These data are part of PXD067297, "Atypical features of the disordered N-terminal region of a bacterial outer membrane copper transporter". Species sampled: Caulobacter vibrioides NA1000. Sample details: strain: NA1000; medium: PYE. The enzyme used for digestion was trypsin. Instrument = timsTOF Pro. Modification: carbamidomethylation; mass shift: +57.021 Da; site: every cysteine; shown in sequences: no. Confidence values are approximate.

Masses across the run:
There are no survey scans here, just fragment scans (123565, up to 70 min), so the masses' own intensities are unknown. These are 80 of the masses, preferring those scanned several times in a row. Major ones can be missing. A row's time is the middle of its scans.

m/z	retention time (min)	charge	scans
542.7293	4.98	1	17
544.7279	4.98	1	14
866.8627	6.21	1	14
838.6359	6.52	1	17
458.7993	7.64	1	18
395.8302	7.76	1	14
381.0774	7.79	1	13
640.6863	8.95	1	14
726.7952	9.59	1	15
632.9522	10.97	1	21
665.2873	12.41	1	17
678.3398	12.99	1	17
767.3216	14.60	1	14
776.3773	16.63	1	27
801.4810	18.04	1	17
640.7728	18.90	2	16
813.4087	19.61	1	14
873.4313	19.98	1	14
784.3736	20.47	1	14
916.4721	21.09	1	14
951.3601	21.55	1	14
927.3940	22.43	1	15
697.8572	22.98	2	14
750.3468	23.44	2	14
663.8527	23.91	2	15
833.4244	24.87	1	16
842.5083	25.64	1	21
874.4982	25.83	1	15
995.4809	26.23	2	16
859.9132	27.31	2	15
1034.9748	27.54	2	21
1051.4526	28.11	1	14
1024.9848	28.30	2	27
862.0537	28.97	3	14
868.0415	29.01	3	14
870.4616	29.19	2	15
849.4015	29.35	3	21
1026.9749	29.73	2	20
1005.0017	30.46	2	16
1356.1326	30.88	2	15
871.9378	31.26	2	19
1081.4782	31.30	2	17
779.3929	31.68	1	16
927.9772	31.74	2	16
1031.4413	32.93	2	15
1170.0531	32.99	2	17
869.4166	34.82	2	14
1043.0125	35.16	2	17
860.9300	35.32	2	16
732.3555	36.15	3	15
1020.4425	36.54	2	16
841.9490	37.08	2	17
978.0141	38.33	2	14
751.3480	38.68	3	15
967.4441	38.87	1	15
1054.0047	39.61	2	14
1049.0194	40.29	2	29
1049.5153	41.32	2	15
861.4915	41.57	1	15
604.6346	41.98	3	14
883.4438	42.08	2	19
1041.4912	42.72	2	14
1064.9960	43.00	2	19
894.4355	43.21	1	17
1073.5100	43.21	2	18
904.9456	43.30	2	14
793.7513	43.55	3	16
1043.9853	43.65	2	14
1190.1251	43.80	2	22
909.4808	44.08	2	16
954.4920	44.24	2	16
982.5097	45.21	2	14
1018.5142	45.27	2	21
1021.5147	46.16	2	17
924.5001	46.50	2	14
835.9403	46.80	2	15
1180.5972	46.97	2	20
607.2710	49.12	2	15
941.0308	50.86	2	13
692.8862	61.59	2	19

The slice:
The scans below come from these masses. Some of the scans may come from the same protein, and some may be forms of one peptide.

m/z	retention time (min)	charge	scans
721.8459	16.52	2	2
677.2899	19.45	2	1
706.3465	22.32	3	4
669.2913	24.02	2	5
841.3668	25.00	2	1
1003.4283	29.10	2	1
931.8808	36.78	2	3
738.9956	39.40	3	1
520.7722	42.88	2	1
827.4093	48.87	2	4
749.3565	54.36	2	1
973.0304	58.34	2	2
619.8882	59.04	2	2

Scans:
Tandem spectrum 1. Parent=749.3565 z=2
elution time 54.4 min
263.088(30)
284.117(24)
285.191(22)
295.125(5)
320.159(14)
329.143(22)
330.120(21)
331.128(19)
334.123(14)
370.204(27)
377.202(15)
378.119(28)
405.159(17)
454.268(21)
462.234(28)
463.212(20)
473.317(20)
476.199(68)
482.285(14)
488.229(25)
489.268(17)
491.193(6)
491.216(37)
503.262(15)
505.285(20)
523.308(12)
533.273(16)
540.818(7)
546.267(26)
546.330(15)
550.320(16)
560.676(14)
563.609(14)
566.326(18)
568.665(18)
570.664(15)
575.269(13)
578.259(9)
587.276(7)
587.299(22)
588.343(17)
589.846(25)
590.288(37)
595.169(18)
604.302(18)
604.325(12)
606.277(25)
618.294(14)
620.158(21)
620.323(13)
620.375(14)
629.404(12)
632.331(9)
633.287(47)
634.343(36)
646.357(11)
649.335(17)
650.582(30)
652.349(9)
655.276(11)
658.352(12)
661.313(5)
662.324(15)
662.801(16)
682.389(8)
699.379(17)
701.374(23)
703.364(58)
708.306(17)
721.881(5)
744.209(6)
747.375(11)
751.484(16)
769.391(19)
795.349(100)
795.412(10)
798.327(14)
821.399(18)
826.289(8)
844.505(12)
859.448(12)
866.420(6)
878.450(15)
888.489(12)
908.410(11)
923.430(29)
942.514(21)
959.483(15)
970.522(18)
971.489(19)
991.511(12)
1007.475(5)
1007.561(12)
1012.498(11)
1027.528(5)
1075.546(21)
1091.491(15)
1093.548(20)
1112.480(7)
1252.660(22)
Possible peptides:
  VDDFILYGVAAADE | 0.99
Assigned peaks:
* 263.088 = y2
* 320.159 = internal YGV
* 329.143 = internal AAAD
* 334.123 = y3
* 405.159 = y4
* 476.199 = y5
* 489.268 = internal DFIL
* 491.216 = internal DDFI
* 575.269 = y6
* 590.288 = b5
* 703.364 = b6
* 795.349 = y8
* 866.420 = b7
* 1075.546 = b10-H2O
* 1093.548 = b10

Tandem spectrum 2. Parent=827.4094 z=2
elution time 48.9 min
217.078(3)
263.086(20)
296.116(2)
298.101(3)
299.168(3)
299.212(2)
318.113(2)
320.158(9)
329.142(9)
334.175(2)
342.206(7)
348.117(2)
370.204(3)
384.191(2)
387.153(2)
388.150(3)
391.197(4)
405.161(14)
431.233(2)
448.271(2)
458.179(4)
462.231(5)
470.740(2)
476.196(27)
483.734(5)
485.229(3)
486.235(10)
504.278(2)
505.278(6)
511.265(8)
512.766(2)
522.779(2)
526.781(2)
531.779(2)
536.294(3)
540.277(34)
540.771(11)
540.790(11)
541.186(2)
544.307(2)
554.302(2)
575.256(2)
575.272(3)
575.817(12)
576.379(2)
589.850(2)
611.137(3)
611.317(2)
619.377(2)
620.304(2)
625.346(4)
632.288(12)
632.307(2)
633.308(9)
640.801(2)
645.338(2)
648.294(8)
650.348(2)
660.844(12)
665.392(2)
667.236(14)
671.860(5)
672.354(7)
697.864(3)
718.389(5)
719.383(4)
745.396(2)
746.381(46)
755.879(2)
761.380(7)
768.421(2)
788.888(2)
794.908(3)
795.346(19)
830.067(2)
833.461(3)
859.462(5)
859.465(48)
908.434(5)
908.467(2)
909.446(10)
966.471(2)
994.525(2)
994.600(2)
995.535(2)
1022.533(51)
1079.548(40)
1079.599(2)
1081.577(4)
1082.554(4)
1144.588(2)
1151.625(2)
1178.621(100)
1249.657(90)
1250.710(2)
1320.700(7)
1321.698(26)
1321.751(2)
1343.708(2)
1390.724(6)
Relative to scan 1, the neutral mass is about 156.11 Da heavier. The peaks in common include scan 1's y2, y4, y5, y6 and y8. Moved by the same mass: scan 1's b5 to 746.381 (b6 here), b6 to 859.465 (b7 here), b7 to 1022.533 (b8 here), b10 to 1249.657 (b11 here).
Possible peptides:
  RVDDFILYGVAAADE | 0.99
Assigned peaks:
* 263.086 = y2
* 320.158 = internal YGV
* 329.142 = internal AAAD
* 334.175 = internal LYG
* 387.153 = y4-H2O
* 391.197 = internal YGVA
* 405.161 = y4
* 476.196 = y5
* 486.235 = b4
* 540.277 = b9++
* 575.272 = y6
* 632.288 = y7
* 633.308 = b5
* 660.844 = b12++
* 718.389 = a6
* 746.381 = b6
* 795.346 = y8
* 859.465 = b7
* 908.434 = y9
* 1022.533 = b8
* 1079.548 = b9
* 1178.621 = b10
* 1249.657 = b11
* 1320.700 = b12

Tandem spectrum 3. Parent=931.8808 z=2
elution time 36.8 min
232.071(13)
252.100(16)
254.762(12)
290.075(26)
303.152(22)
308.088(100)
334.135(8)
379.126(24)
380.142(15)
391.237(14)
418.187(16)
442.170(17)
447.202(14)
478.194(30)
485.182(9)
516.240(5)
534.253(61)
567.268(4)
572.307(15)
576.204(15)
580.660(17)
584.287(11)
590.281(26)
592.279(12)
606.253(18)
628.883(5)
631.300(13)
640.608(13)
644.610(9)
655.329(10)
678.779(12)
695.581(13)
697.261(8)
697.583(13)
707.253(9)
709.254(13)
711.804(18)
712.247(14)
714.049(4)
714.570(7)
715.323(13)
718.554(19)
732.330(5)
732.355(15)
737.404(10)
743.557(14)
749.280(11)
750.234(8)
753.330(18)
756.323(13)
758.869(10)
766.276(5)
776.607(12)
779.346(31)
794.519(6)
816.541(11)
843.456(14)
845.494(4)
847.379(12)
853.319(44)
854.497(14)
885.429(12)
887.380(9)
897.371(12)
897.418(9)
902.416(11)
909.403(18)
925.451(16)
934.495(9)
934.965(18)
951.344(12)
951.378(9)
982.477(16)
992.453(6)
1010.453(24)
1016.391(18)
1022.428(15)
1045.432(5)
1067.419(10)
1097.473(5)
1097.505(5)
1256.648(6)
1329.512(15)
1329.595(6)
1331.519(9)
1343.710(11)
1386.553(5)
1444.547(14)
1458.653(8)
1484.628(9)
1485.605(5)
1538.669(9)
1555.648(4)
Possible peptides:
  ISAFDPTDYSCQVACE | 0.99
Assigned peaks:
* 290.075 = y2-H2O
* 308.088 = y2
* 379.126 = y3
* 380.142 = internal TDY
* 478.194 = y4
* 516.240 = b5-H2O
* 534.253 = b5
* 606.253 = y5
* 631.300 = b6
* 732.355 = b7
* 766.276 = y6
* 847.379 = b8
* 853.319 = y7
* 992.453 = b9-H2O
* 1010.453 = b9
* 1016.391 = y8
* 1097.473 = b10
* 1329.512 = y11
* 1444.547 = y12
* 1484.628 = b13
* 1538.669 = b14-NH3
* 1555.648 = b14

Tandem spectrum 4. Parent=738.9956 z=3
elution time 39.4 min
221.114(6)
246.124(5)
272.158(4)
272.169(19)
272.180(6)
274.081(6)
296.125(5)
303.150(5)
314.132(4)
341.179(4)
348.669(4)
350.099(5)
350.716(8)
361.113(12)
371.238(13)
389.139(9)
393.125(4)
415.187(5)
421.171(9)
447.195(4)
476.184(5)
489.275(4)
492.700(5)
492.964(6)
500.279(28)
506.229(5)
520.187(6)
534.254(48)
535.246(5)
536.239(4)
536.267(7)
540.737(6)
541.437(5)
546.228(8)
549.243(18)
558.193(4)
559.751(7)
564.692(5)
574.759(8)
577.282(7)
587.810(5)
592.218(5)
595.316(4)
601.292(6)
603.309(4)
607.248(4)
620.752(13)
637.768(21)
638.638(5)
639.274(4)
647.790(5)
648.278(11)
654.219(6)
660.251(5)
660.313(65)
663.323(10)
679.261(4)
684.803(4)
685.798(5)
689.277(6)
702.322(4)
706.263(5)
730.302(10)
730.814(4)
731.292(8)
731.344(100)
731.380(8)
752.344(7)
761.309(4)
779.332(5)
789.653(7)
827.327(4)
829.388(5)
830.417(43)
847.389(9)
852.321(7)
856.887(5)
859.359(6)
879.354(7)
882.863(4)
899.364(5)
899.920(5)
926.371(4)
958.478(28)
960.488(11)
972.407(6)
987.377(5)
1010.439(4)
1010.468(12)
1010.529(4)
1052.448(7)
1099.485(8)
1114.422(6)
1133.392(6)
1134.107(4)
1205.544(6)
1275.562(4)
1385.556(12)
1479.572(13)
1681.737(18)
Relative to scan 3, the neutral mass is about 352.22 Da heavier. The peaks in common include scan 3's b5, b8 and b9. Moved by the same mass: scan 3's y2 to 660.313 (y5 here), y3 to 731.344 (y6 here), y4 to 830.417 (y7 here), y5 to 958.478 (y8 here), y7 to 1205.544 (y10 here).
Possible peptides:
  ISAFDPTDYSCQVACEVPR | 0.99
Assigned peaks:
* 272.158 = b3
* 272.169 = y2
* 296.125 = internal DPT-H2O
* 314.132 = internal DPT
* 361.113 = internal ACE
* 371.238 = y3
* 421.171 = internal SAFD
* 500.279 = y4
* 534.254 = b5
* 559.751 = y9++
* 660.313 = y5
* 684.803 = y11++
* 731.344 = y6
* 830.417 = y7
* 847.389 = b8
* 958.478 = y8
* 972.407 = y16++
* 1010.439 = b9
* 1205.544 = y10
* 1385.556 = b12
* 1681.737 = y14

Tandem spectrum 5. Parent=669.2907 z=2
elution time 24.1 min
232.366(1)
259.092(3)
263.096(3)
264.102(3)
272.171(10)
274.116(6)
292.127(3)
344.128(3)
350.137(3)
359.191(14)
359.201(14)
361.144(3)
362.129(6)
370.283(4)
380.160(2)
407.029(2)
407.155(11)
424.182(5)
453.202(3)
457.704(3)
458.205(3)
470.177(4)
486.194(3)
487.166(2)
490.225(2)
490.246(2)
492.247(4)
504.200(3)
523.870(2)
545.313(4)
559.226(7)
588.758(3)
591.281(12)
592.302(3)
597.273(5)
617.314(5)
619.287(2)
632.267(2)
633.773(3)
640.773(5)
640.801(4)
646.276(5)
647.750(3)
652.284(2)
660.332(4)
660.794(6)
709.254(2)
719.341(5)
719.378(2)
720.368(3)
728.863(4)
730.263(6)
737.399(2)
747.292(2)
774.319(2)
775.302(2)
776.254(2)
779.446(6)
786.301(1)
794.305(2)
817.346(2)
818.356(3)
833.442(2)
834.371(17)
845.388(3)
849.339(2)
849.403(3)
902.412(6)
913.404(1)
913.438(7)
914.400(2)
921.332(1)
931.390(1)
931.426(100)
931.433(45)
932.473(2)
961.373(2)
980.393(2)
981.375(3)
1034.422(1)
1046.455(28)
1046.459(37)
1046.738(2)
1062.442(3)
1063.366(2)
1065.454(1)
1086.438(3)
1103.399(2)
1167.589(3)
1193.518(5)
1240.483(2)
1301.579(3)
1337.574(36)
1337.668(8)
Possible peptides:
  GSFDPDQTMSPR | 0.99
Assigned peaks:
* 272.171 = y2
* 274.116 = b3-H2O
* 292.127 = b3
* 359.201 = y3
* 407.155 = b4
* 457.704 = y8-NH3++
* 458.205 = y8-NH3++ iso1
* 486.194 = b5-H2O
* 490.246 = y4
* 504.200 = b5
* 588.758 = y10-NH3++
* 591.281 = y5
* 597.273 = y10++
* 632.267 = y11-NH3++
* 640.773 = y11++
* 719.341 = y6
* 730.263 = b7-NH3
* 747.292 = b7
* 817.346 = y7-NH3
* 834.371 = y7
* 913.404 = y8-H2O
* 914.400 = y8-NH3
* 931.433 = y8
* 961.373 = b9-H2O
* 1046.459 = y9
* 1193.518 = y10
* 1337.574 = precursor

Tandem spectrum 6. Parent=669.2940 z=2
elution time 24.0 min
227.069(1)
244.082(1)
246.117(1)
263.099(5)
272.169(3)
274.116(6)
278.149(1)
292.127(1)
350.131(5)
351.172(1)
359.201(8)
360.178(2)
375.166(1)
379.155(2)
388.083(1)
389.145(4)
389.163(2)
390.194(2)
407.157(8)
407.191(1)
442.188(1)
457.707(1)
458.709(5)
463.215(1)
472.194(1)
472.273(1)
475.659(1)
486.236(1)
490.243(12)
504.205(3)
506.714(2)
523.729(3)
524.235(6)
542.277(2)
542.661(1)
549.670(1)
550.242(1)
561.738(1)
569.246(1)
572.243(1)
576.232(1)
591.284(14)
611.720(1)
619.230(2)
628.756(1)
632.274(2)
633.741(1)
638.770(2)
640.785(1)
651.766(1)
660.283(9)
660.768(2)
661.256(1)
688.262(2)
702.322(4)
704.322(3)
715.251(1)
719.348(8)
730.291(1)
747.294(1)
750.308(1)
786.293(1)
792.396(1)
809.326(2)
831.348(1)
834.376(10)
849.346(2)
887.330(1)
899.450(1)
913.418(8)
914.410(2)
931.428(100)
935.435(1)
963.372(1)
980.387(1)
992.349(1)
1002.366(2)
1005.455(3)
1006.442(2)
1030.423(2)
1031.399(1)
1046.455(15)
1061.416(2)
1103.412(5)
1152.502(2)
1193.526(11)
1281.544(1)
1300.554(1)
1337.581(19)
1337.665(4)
Same precursor as scan 5 and at about the same time. The peaks in common include that scan's y4, y5, y6, y7, y8, y9, y10 and y11++.
Possible peptides:
  GSFDPDQTMSPR | 0.99
Assigned peaks:
* 272.169 = y2
* 274.116 = b3-H2O
* 292.127 = b3
* 350.131 = internal SFD
* 351.172 = y6-H2O++
* 359.201 = y3
* 360.178 = y6++
* 389.145 = b4-H2O
* 407.157 = b4
* 442.188 = internal PDQT
* 457.707 = y8-NH3++
* 490.243 = y4
* 504.205 = b5
* 523.729 = y9++
* 591.284 = y5
* 619.230 = b6
* 632.274 = y11-NH3++
* 640.785 = y11++
* 660.283 = precursor-H2O++
* 660.768 = precursor-NH3++
* 702.322 = y6-NH3
* 719.348 = y6
* 747.294 = b7
* 834.376 = y7
* 913.418 = y8-H2O
* 914.410 = y8-NH3
* 931.428 = y8
* 1046.455 = y9
* 1193.526 = y10
* 1337.581 = precursor

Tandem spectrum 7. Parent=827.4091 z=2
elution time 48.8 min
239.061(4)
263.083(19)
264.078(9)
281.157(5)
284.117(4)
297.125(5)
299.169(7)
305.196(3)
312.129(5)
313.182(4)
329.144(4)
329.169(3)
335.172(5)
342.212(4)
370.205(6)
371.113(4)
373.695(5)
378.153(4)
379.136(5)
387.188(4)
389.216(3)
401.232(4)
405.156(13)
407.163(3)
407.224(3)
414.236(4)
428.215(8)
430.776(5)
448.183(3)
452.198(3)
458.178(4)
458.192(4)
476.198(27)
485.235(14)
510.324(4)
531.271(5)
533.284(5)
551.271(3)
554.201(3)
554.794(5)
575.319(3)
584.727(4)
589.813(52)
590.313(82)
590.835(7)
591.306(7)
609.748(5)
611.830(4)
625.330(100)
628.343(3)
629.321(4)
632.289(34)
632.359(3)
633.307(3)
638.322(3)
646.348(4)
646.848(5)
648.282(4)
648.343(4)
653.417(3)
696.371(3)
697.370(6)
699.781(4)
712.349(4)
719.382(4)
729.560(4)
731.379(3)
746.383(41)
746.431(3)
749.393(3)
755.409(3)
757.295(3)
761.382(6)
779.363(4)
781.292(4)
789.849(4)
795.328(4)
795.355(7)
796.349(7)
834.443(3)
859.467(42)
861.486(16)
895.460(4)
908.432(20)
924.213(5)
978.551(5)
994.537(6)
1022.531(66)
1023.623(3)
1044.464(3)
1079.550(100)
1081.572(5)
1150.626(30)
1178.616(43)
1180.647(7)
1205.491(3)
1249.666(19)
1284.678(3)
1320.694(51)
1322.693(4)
The same precursor as scan 2 and at about the same time. Shared peaks include scan 2's b11, b12, y2, y4, y5, y7, y8 and y9.
Possible peptides:
  RVDDFILYGVAAADE | 0.99
Assigned peaks:
* 263.083 = y2
* 299.169 = internal GVAA
* 329.144 = internal AAAD
* 405.156 = y4
* 458.192 = y5-H2O
* 476.198 = y5
* 531.271 = b9-H2O++
* 589.813 = b10++
* 625.330 = b11++
* 632.289 = y7
* 633.307 = b5
* 696.371 = b13++
* 746.383 = b6
* 795.355 = y8
* 859.467 = b7
* 908.432 = y9
* 994.537 = a8
* 1022.531 = b8
* 1079.550 = b9
* 1150.626 = a10
* 1178.616 = b10
* 1249.666 = b11
* 1320.694 = b12

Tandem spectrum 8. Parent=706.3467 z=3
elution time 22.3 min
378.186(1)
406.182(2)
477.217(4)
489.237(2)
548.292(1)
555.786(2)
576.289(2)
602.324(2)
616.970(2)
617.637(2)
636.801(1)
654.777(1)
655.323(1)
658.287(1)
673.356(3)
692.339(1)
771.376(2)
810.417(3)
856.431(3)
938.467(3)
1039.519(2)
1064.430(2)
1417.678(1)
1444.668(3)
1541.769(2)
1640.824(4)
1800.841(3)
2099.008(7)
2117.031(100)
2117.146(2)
Possible peptides:
  GPNHAVVTACATGAHAIGDAAR | 0.99
Assigned peaks:
* 378.186 = a4
* 406.182 = b4
* 477.217 = b5
* 489.237 = y5
* 548.292 = a6
* 555.786 = y12++
* 576.289 = b6
* 602.324 = y6
* 616.970 = y19+++
* 673.356 = y7
* 771.376 = y16++
* 810.417 = y8
* 856.431 = y18++
* 938.467 = y10
* 1039.519 = y11
* 1444.668 = b15
* 1541.769 = y16
* 1640.824 = y17
* 1800.841 = b19
* 2117.031 = precursor

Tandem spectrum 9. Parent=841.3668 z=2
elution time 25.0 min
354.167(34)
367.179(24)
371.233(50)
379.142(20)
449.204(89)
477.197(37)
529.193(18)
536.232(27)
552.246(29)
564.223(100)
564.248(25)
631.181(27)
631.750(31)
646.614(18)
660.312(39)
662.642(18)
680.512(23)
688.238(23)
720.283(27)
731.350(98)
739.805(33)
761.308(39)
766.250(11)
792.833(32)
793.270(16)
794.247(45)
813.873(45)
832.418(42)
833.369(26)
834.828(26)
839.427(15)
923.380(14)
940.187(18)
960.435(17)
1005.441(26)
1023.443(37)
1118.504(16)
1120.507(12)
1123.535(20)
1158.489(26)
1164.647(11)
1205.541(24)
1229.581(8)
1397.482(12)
Relative to scan 4, the neutral mass is about 533.25 Da lighter. The peaks in common include that scan's y3, y5, y6 and y10. Shifted by that mass: that scan's b9 to 477.197 (b4 here).
Possible peptides:
  PTDYSCQVACEVPR | 0.80
Assigned peaks:
* 371.233 = y3
* 449.204 = a4
* 477.197 = b4
* 536.232 = a5
* 564.223 = b5
* 660.312 = y5
* 731.350 = y6
* 792.833 = y13++
* 1118.504 = y9
* 1205.541 = y10

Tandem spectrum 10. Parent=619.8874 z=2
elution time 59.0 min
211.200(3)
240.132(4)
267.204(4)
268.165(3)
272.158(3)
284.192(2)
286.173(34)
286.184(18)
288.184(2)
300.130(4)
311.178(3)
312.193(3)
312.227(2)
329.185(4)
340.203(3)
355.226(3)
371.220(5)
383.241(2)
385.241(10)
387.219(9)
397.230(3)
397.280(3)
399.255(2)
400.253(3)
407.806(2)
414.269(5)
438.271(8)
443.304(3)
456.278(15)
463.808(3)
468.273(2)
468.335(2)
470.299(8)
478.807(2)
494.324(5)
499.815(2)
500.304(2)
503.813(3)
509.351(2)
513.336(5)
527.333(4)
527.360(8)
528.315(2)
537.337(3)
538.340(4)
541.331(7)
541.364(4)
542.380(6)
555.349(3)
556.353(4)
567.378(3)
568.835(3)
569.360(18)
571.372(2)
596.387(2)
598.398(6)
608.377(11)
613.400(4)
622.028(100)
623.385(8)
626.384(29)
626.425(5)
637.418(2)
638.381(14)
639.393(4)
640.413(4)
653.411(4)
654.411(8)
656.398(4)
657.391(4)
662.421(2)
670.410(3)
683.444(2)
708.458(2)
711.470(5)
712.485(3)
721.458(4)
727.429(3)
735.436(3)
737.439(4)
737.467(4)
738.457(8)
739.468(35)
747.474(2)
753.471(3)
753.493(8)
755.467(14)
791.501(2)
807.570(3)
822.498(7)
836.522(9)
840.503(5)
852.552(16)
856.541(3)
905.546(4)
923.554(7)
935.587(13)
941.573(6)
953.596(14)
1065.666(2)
Possible peptides:
  VVVTGIGLLTPLG | 0.99
Assigned peaks:
* 268.165 = y3-H2O
* 272.158 = internal TGI
* 284.192 = internal IGL
* 286.173 = y3
* 385.241 = internal GLLT
* 387.219 = y4
* 397.280 = internal IGLL
* 399.255 = b4
* 438.271 = b5-H2O
* 456.278 = b5
* 500.304 = y5
* 541.364 = a6
* 569.360 = b6
* 608.377 = b7-H2O
* 613.400 = y6
* 626.384 = b7
* 670.410 = y7
* 711.470 = a8
* 721.458 = b8-H2O
* 739.468 = b8
* 822.498 = y9-H2O
* 840.503 = y9
* 852.552 = b9
* 923.554 = y10-H2O
* 935.587 = b10-H2O
* 941.573 = y10
* 953.596 = b10

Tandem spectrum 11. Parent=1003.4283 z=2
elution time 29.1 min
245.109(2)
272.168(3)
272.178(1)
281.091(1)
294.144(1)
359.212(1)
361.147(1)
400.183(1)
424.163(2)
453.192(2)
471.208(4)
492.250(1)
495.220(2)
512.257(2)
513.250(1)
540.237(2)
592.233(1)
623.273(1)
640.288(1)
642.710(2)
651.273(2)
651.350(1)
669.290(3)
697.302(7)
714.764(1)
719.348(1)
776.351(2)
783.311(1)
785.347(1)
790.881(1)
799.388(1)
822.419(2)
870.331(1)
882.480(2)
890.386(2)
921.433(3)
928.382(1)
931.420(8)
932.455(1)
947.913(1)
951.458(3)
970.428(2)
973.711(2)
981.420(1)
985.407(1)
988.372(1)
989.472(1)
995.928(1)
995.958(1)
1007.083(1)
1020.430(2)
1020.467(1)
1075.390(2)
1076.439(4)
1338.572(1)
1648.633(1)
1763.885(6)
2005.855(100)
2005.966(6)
Compared with scan 6, this peptide measures about 668.27 Da heavier. Shared peaks include scan 6's y2, y6 and y8.
Possible peptides:
  GGGGPDVEGSFDPDQTMSPR | 0.90
Assigned peaks:
* 272.168 = y2
* 540.237 = b7
* 651.273 = b8-H2O
* 669.290 = b8
* 719.348 = y6
* 931.420 = y8

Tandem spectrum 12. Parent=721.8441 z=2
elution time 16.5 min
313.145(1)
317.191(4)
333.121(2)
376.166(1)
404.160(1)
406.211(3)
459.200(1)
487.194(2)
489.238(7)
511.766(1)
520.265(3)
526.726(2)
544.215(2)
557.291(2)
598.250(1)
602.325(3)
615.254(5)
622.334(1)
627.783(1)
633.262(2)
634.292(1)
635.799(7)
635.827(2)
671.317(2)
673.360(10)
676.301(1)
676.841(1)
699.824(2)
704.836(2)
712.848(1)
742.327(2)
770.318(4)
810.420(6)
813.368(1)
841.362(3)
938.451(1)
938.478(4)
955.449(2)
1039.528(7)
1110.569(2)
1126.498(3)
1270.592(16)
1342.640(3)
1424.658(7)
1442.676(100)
Against scan 8, the neutral mass is about 674.34 Da lighter. Shared peaks include scan 8's y5, y6, y7, y8, y10 and y11. Moved by the same mass: that scan's b15 to 770.318 (b8 here), b19 to 1126.498 (b12 here).
Possible peptides:
  TACATGAHAIGDAAR | 0.99
Assigned peaks:
* 317.191 = y3
* 333.121 = b3
* 376.166 = a4
* 404.160 = b4
* 487.194 = b5-H2O
* 489.238 = y5
* 520.265 = y11++
* 544.215 = b6-H2O
* 602.325 = y6
* 615.254 = b7-H2O
* 633.262 = b7
* 635.799 = y13++
* 671.317 = y14++
* 673.360 = y7
* 712.848 = precursor-H2O++
* 742.327 = a8
* 770.318 = b8
* 810.420 = y8
* 813.368 = a9
* 841.362 = b9
* 938.478 = y10
* 1039.528 = y11
* 1110.569 = y12
* 1126.498 = b12
* 1270.592 = y13
* 1442.676 = precursor

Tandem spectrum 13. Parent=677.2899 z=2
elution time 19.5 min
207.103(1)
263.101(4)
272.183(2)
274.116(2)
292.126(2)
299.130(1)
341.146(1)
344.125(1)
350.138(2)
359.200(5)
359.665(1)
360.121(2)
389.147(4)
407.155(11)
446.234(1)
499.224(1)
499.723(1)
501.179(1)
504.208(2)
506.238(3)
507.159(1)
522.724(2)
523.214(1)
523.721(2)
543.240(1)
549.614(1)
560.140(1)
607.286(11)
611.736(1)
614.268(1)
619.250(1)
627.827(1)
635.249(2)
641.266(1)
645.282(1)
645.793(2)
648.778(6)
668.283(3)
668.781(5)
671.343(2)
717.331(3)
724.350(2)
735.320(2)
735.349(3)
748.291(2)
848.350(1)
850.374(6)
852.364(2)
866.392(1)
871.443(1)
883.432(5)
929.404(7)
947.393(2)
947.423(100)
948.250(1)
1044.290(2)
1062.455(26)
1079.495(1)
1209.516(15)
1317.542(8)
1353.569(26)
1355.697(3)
Against scan 6, this peptide measures about 15.99 Da heavier. The peaks in common include that scan's b3, b4, b5 and y3. Shifted by that mass: scan 6's y4 to 506.238, y5 to 607.286, y6 to 735.349, y7 to 850.374, y8 to 947.423.
Possible peptides:
  GSFDPDQTM(+15.99)SPR | 0.99
Assigned peaks:
* 263.101 = internal FD
* 274.116 = b3-H2O
* 292.126 = b3
* 341.146 = internal PDQ
* 359.200 = y3
* 359.665 = y6-NH3++
* 389.147 = b4-H2O
* 407.155 = b4
* 504.208 = b5
* 506.238 = y4
* 522.724 = y9-H2O++
* 523.214 = y9-NH3++
* 607.286 = y5
* 648.778 = y11++
* 668.283 = precursor-H2O++
* 668.781 = precursor-NH3++
* 671.343 = y6-CH4SO
* 717.331 = y6-H2O
* 735.349 = y6
* 848.350 = b8
* 850.374 = y7
* 929.404 = y8-H2O
* 947.423 = y8
* 1062.455 = y9
* 1209.516 = y10
* 1353.569 = precursor

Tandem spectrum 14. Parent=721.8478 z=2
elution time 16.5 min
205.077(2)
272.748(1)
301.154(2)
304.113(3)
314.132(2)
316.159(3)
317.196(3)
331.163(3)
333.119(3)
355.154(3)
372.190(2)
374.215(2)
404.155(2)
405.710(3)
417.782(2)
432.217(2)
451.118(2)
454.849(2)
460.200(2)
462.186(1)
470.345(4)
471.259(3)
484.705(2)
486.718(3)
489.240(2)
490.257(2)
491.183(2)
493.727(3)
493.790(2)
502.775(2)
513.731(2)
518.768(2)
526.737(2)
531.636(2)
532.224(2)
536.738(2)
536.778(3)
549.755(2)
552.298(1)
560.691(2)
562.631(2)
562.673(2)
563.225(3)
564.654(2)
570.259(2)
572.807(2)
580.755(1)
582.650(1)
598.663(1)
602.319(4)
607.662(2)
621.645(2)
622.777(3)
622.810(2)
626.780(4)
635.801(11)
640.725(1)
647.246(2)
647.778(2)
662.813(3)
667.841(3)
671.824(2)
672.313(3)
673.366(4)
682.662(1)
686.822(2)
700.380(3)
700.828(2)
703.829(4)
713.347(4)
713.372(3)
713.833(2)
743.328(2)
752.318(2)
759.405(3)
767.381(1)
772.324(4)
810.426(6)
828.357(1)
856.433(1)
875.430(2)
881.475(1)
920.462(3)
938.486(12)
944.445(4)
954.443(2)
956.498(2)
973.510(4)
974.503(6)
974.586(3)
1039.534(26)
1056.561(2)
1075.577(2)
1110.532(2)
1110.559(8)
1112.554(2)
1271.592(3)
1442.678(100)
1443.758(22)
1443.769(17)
Same precursor as scan 12 and at about the same time. Shared peaks include scan 12's y5, y6, y7, y8, y10, y11, y12 and y13++.
Possible peptides:
  TACATGAHAIGDAAR | 0.99
Assigned peaks:
* 317.196 = y3
* 333.119 = b3
* 404.155 = b4
* 405.710 = y8++
* 432.217 = y4
* 489.240 = y5
* 602.319 = y6
* 635.801 = y13++
* 662.813 = y14-NH3++
* 673.366 = y7
* 752.318 = b8-H2O
* 810.426 = y8
* 881.475 = y9
* 920.462 = y10-H2O
* 938.486 = y10
* 954.443 = b10
* 1039.534 = y11
* 1110.559 = y12
* 1442.678 = precursor

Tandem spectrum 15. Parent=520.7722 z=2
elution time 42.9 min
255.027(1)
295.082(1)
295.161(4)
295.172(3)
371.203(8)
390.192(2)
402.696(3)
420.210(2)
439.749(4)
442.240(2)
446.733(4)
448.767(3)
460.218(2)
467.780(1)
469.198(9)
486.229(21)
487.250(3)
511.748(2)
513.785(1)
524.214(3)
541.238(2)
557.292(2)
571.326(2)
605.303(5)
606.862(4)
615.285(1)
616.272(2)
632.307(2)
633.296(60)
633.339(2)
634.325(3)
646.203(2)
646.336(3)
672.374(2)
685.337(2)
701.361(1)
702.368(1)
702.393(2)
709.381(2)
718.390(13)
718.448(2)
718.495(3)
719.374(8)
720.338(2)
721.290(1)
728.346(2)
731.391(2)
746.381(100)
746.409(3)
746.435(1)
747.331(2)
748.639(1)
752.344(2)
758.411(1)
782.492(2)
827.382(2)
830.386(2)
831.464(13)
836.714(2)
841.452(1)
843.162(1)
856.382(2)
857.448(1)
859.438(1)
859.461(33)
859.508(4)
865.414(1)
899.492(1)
Against scan 7, this peptide measures about 613.27 Da lighter. Recurring here: that scan's b5, b6 and b7. Shifted by that mass: scan 7's y9 to 295.161 (y2 here).
Possible peptides:
  RVDDFILY | 0.98
Assigned peaks:
* 295.161 = y2
* 371.203 = b3
* 469.198 = b4-NH3
* 486.229 = b4
* 605.303 = a5
* 615.285 = b5-H2O
* 616.272 = b5-NH3
* 633.296 = b5
* 718.390 = a6
* 746.381 = b6
* 831.464 = a7
* 841.452 = b7-H2O
* 859.461 = b7

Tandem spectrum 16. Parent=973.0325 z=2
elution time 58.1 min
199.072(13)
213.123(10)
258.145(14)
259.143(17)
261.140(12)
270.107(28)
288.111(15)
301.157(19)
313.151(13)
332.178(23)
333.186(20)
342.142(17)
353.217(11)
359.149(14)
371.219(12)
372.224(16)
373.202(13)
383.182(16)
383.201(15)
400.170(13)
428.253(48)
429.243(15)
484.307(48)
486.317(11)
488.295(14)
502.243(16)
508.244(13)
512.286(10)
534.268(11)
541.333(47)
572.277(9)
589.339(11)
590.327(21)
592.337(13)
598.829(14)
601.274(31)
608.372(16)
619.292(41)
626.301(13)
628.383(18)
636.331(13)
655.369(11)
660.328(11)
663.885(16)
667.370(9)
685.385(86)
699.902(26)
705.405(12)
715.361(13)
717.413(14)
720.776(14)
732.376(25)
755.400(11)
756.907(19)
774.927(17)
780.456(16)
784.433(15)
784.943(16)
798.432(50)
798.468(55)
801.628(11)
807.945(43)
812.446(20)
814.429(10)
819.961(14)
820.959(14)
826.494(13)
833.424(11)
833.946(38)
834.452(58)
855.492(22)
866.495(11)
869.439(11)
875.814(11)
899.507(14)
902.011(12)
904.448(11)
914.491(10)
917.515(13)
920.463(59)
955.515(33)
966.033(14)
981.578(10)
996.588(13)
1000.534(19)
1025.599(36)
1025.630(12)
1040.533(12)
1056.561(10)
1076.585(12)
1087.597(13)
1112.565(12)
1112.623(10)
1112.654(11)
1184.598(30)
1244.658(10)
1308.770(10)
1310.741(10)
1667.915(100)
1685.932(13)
Possible peptides:
  TGVILGSGIGGLSTIADTALE | 0.99
Assigned peaks:
* 258.145 = b3
* 261.140 = y2
* 332.178 = y3
* 353.217 = b4-H2O
* 484.307 = b5
* 541.333 = b6
* 601.274 = y6-H2O
* 619.292 = y6
* 667.370 = b8-H2O
* 685.385 = b8
* 732.376 = y7
* 780.456 = b9-H2O
* 798.468 = b9
* 833.424 = y8
* 855.492 = b10
* 920.463 = y9
* 1025.599 = b12
* 1112.623 = b13

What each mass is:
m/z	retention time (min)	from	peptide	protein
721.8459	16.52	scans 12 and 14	TACATGAHAIGDAAR	3-oxoacyl-[acyl-carrier-protein] synthase 2 (A0A0H3CA77)
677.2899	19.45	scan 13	GSFDPDQTM(+15.99)SPR	3-oxoacyl-[acyl-carrier-protein] synthase 2 (A0A0H3CA77)
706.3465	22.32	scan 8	GPNHAVVTACATGAHAIGDAAR	3-oxoacyl-[acyl-carrier-protein] synthase 2 (A0A0H3CA77)
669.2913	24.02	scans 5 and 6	GSFDPDQTMSPR	3-oxoacyl-[acyl-carrier-protein] synthase 2 (A0A0H3CA77)
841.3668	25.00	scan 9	PTDYSCQVACEVPR (uncertain)	3-oxoacyl-[acyl-carrier-protein] synthase 2 (A0A0H3CA77), if the peptide is right
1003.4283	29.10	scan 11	GGGGPDVEGSFDPDQTMSPR	3-oxoacyl-[acyl-carrier-protein] synthase 2 (A0A0H3CA77)
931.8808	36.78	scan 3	ISAFDPTDYSCQVACE	3-oxoacyl-[acyl-carrier-protein] synthase 2 (A0A0H3CA77)
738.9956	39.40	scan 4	ISAFDPTDYSCQVACEVPR	3-oxoacyl-[acyl-carrier-protein] synthase 2 (A0A0H3CA77)
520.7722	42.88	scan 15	RVDDFILY	3-oxoacyl-[acyl-carrier-protein] synthase 2 (A0A0H3CA77)
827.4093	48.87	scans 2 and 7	RVDDFILYGVAAADE	3-oxoacyl-[acyl-carrier-protein] synthase 2 (A0A0H3CA77)
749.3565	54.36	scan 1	VDDFILYGVAAADE	3-oxoacyl-[acyl-carrier-protein] synthase 2 (A0A0H3CA77)
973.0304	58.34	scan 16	TGVILGSGIGGLSTIADTALE	3-oxoacyl-[acyl-carrier-protein] synthase 2 (A0A0H3CA77)
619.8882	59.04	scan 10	VVVTGIGLLTPLG	3-oxoacyl-[acyl-carrier-protein] synthase 2 (A0A0H3CA77)

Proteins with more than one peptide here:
- Scans 1, 2, 3, 4, 5, 6, 7, 8, 10, 11, 12, 13, 14, 15 and 16: 11 peptides of 3-oxoacyl-[acyl-carrier-protein] synthase 2 (CCNA_01750, A0A0H3CA77). These scans cover residues 4-16, 36-54, 59-78, 82-96, 114-134 and 168-189 of its 426 residues. Scan 9 may belong here too.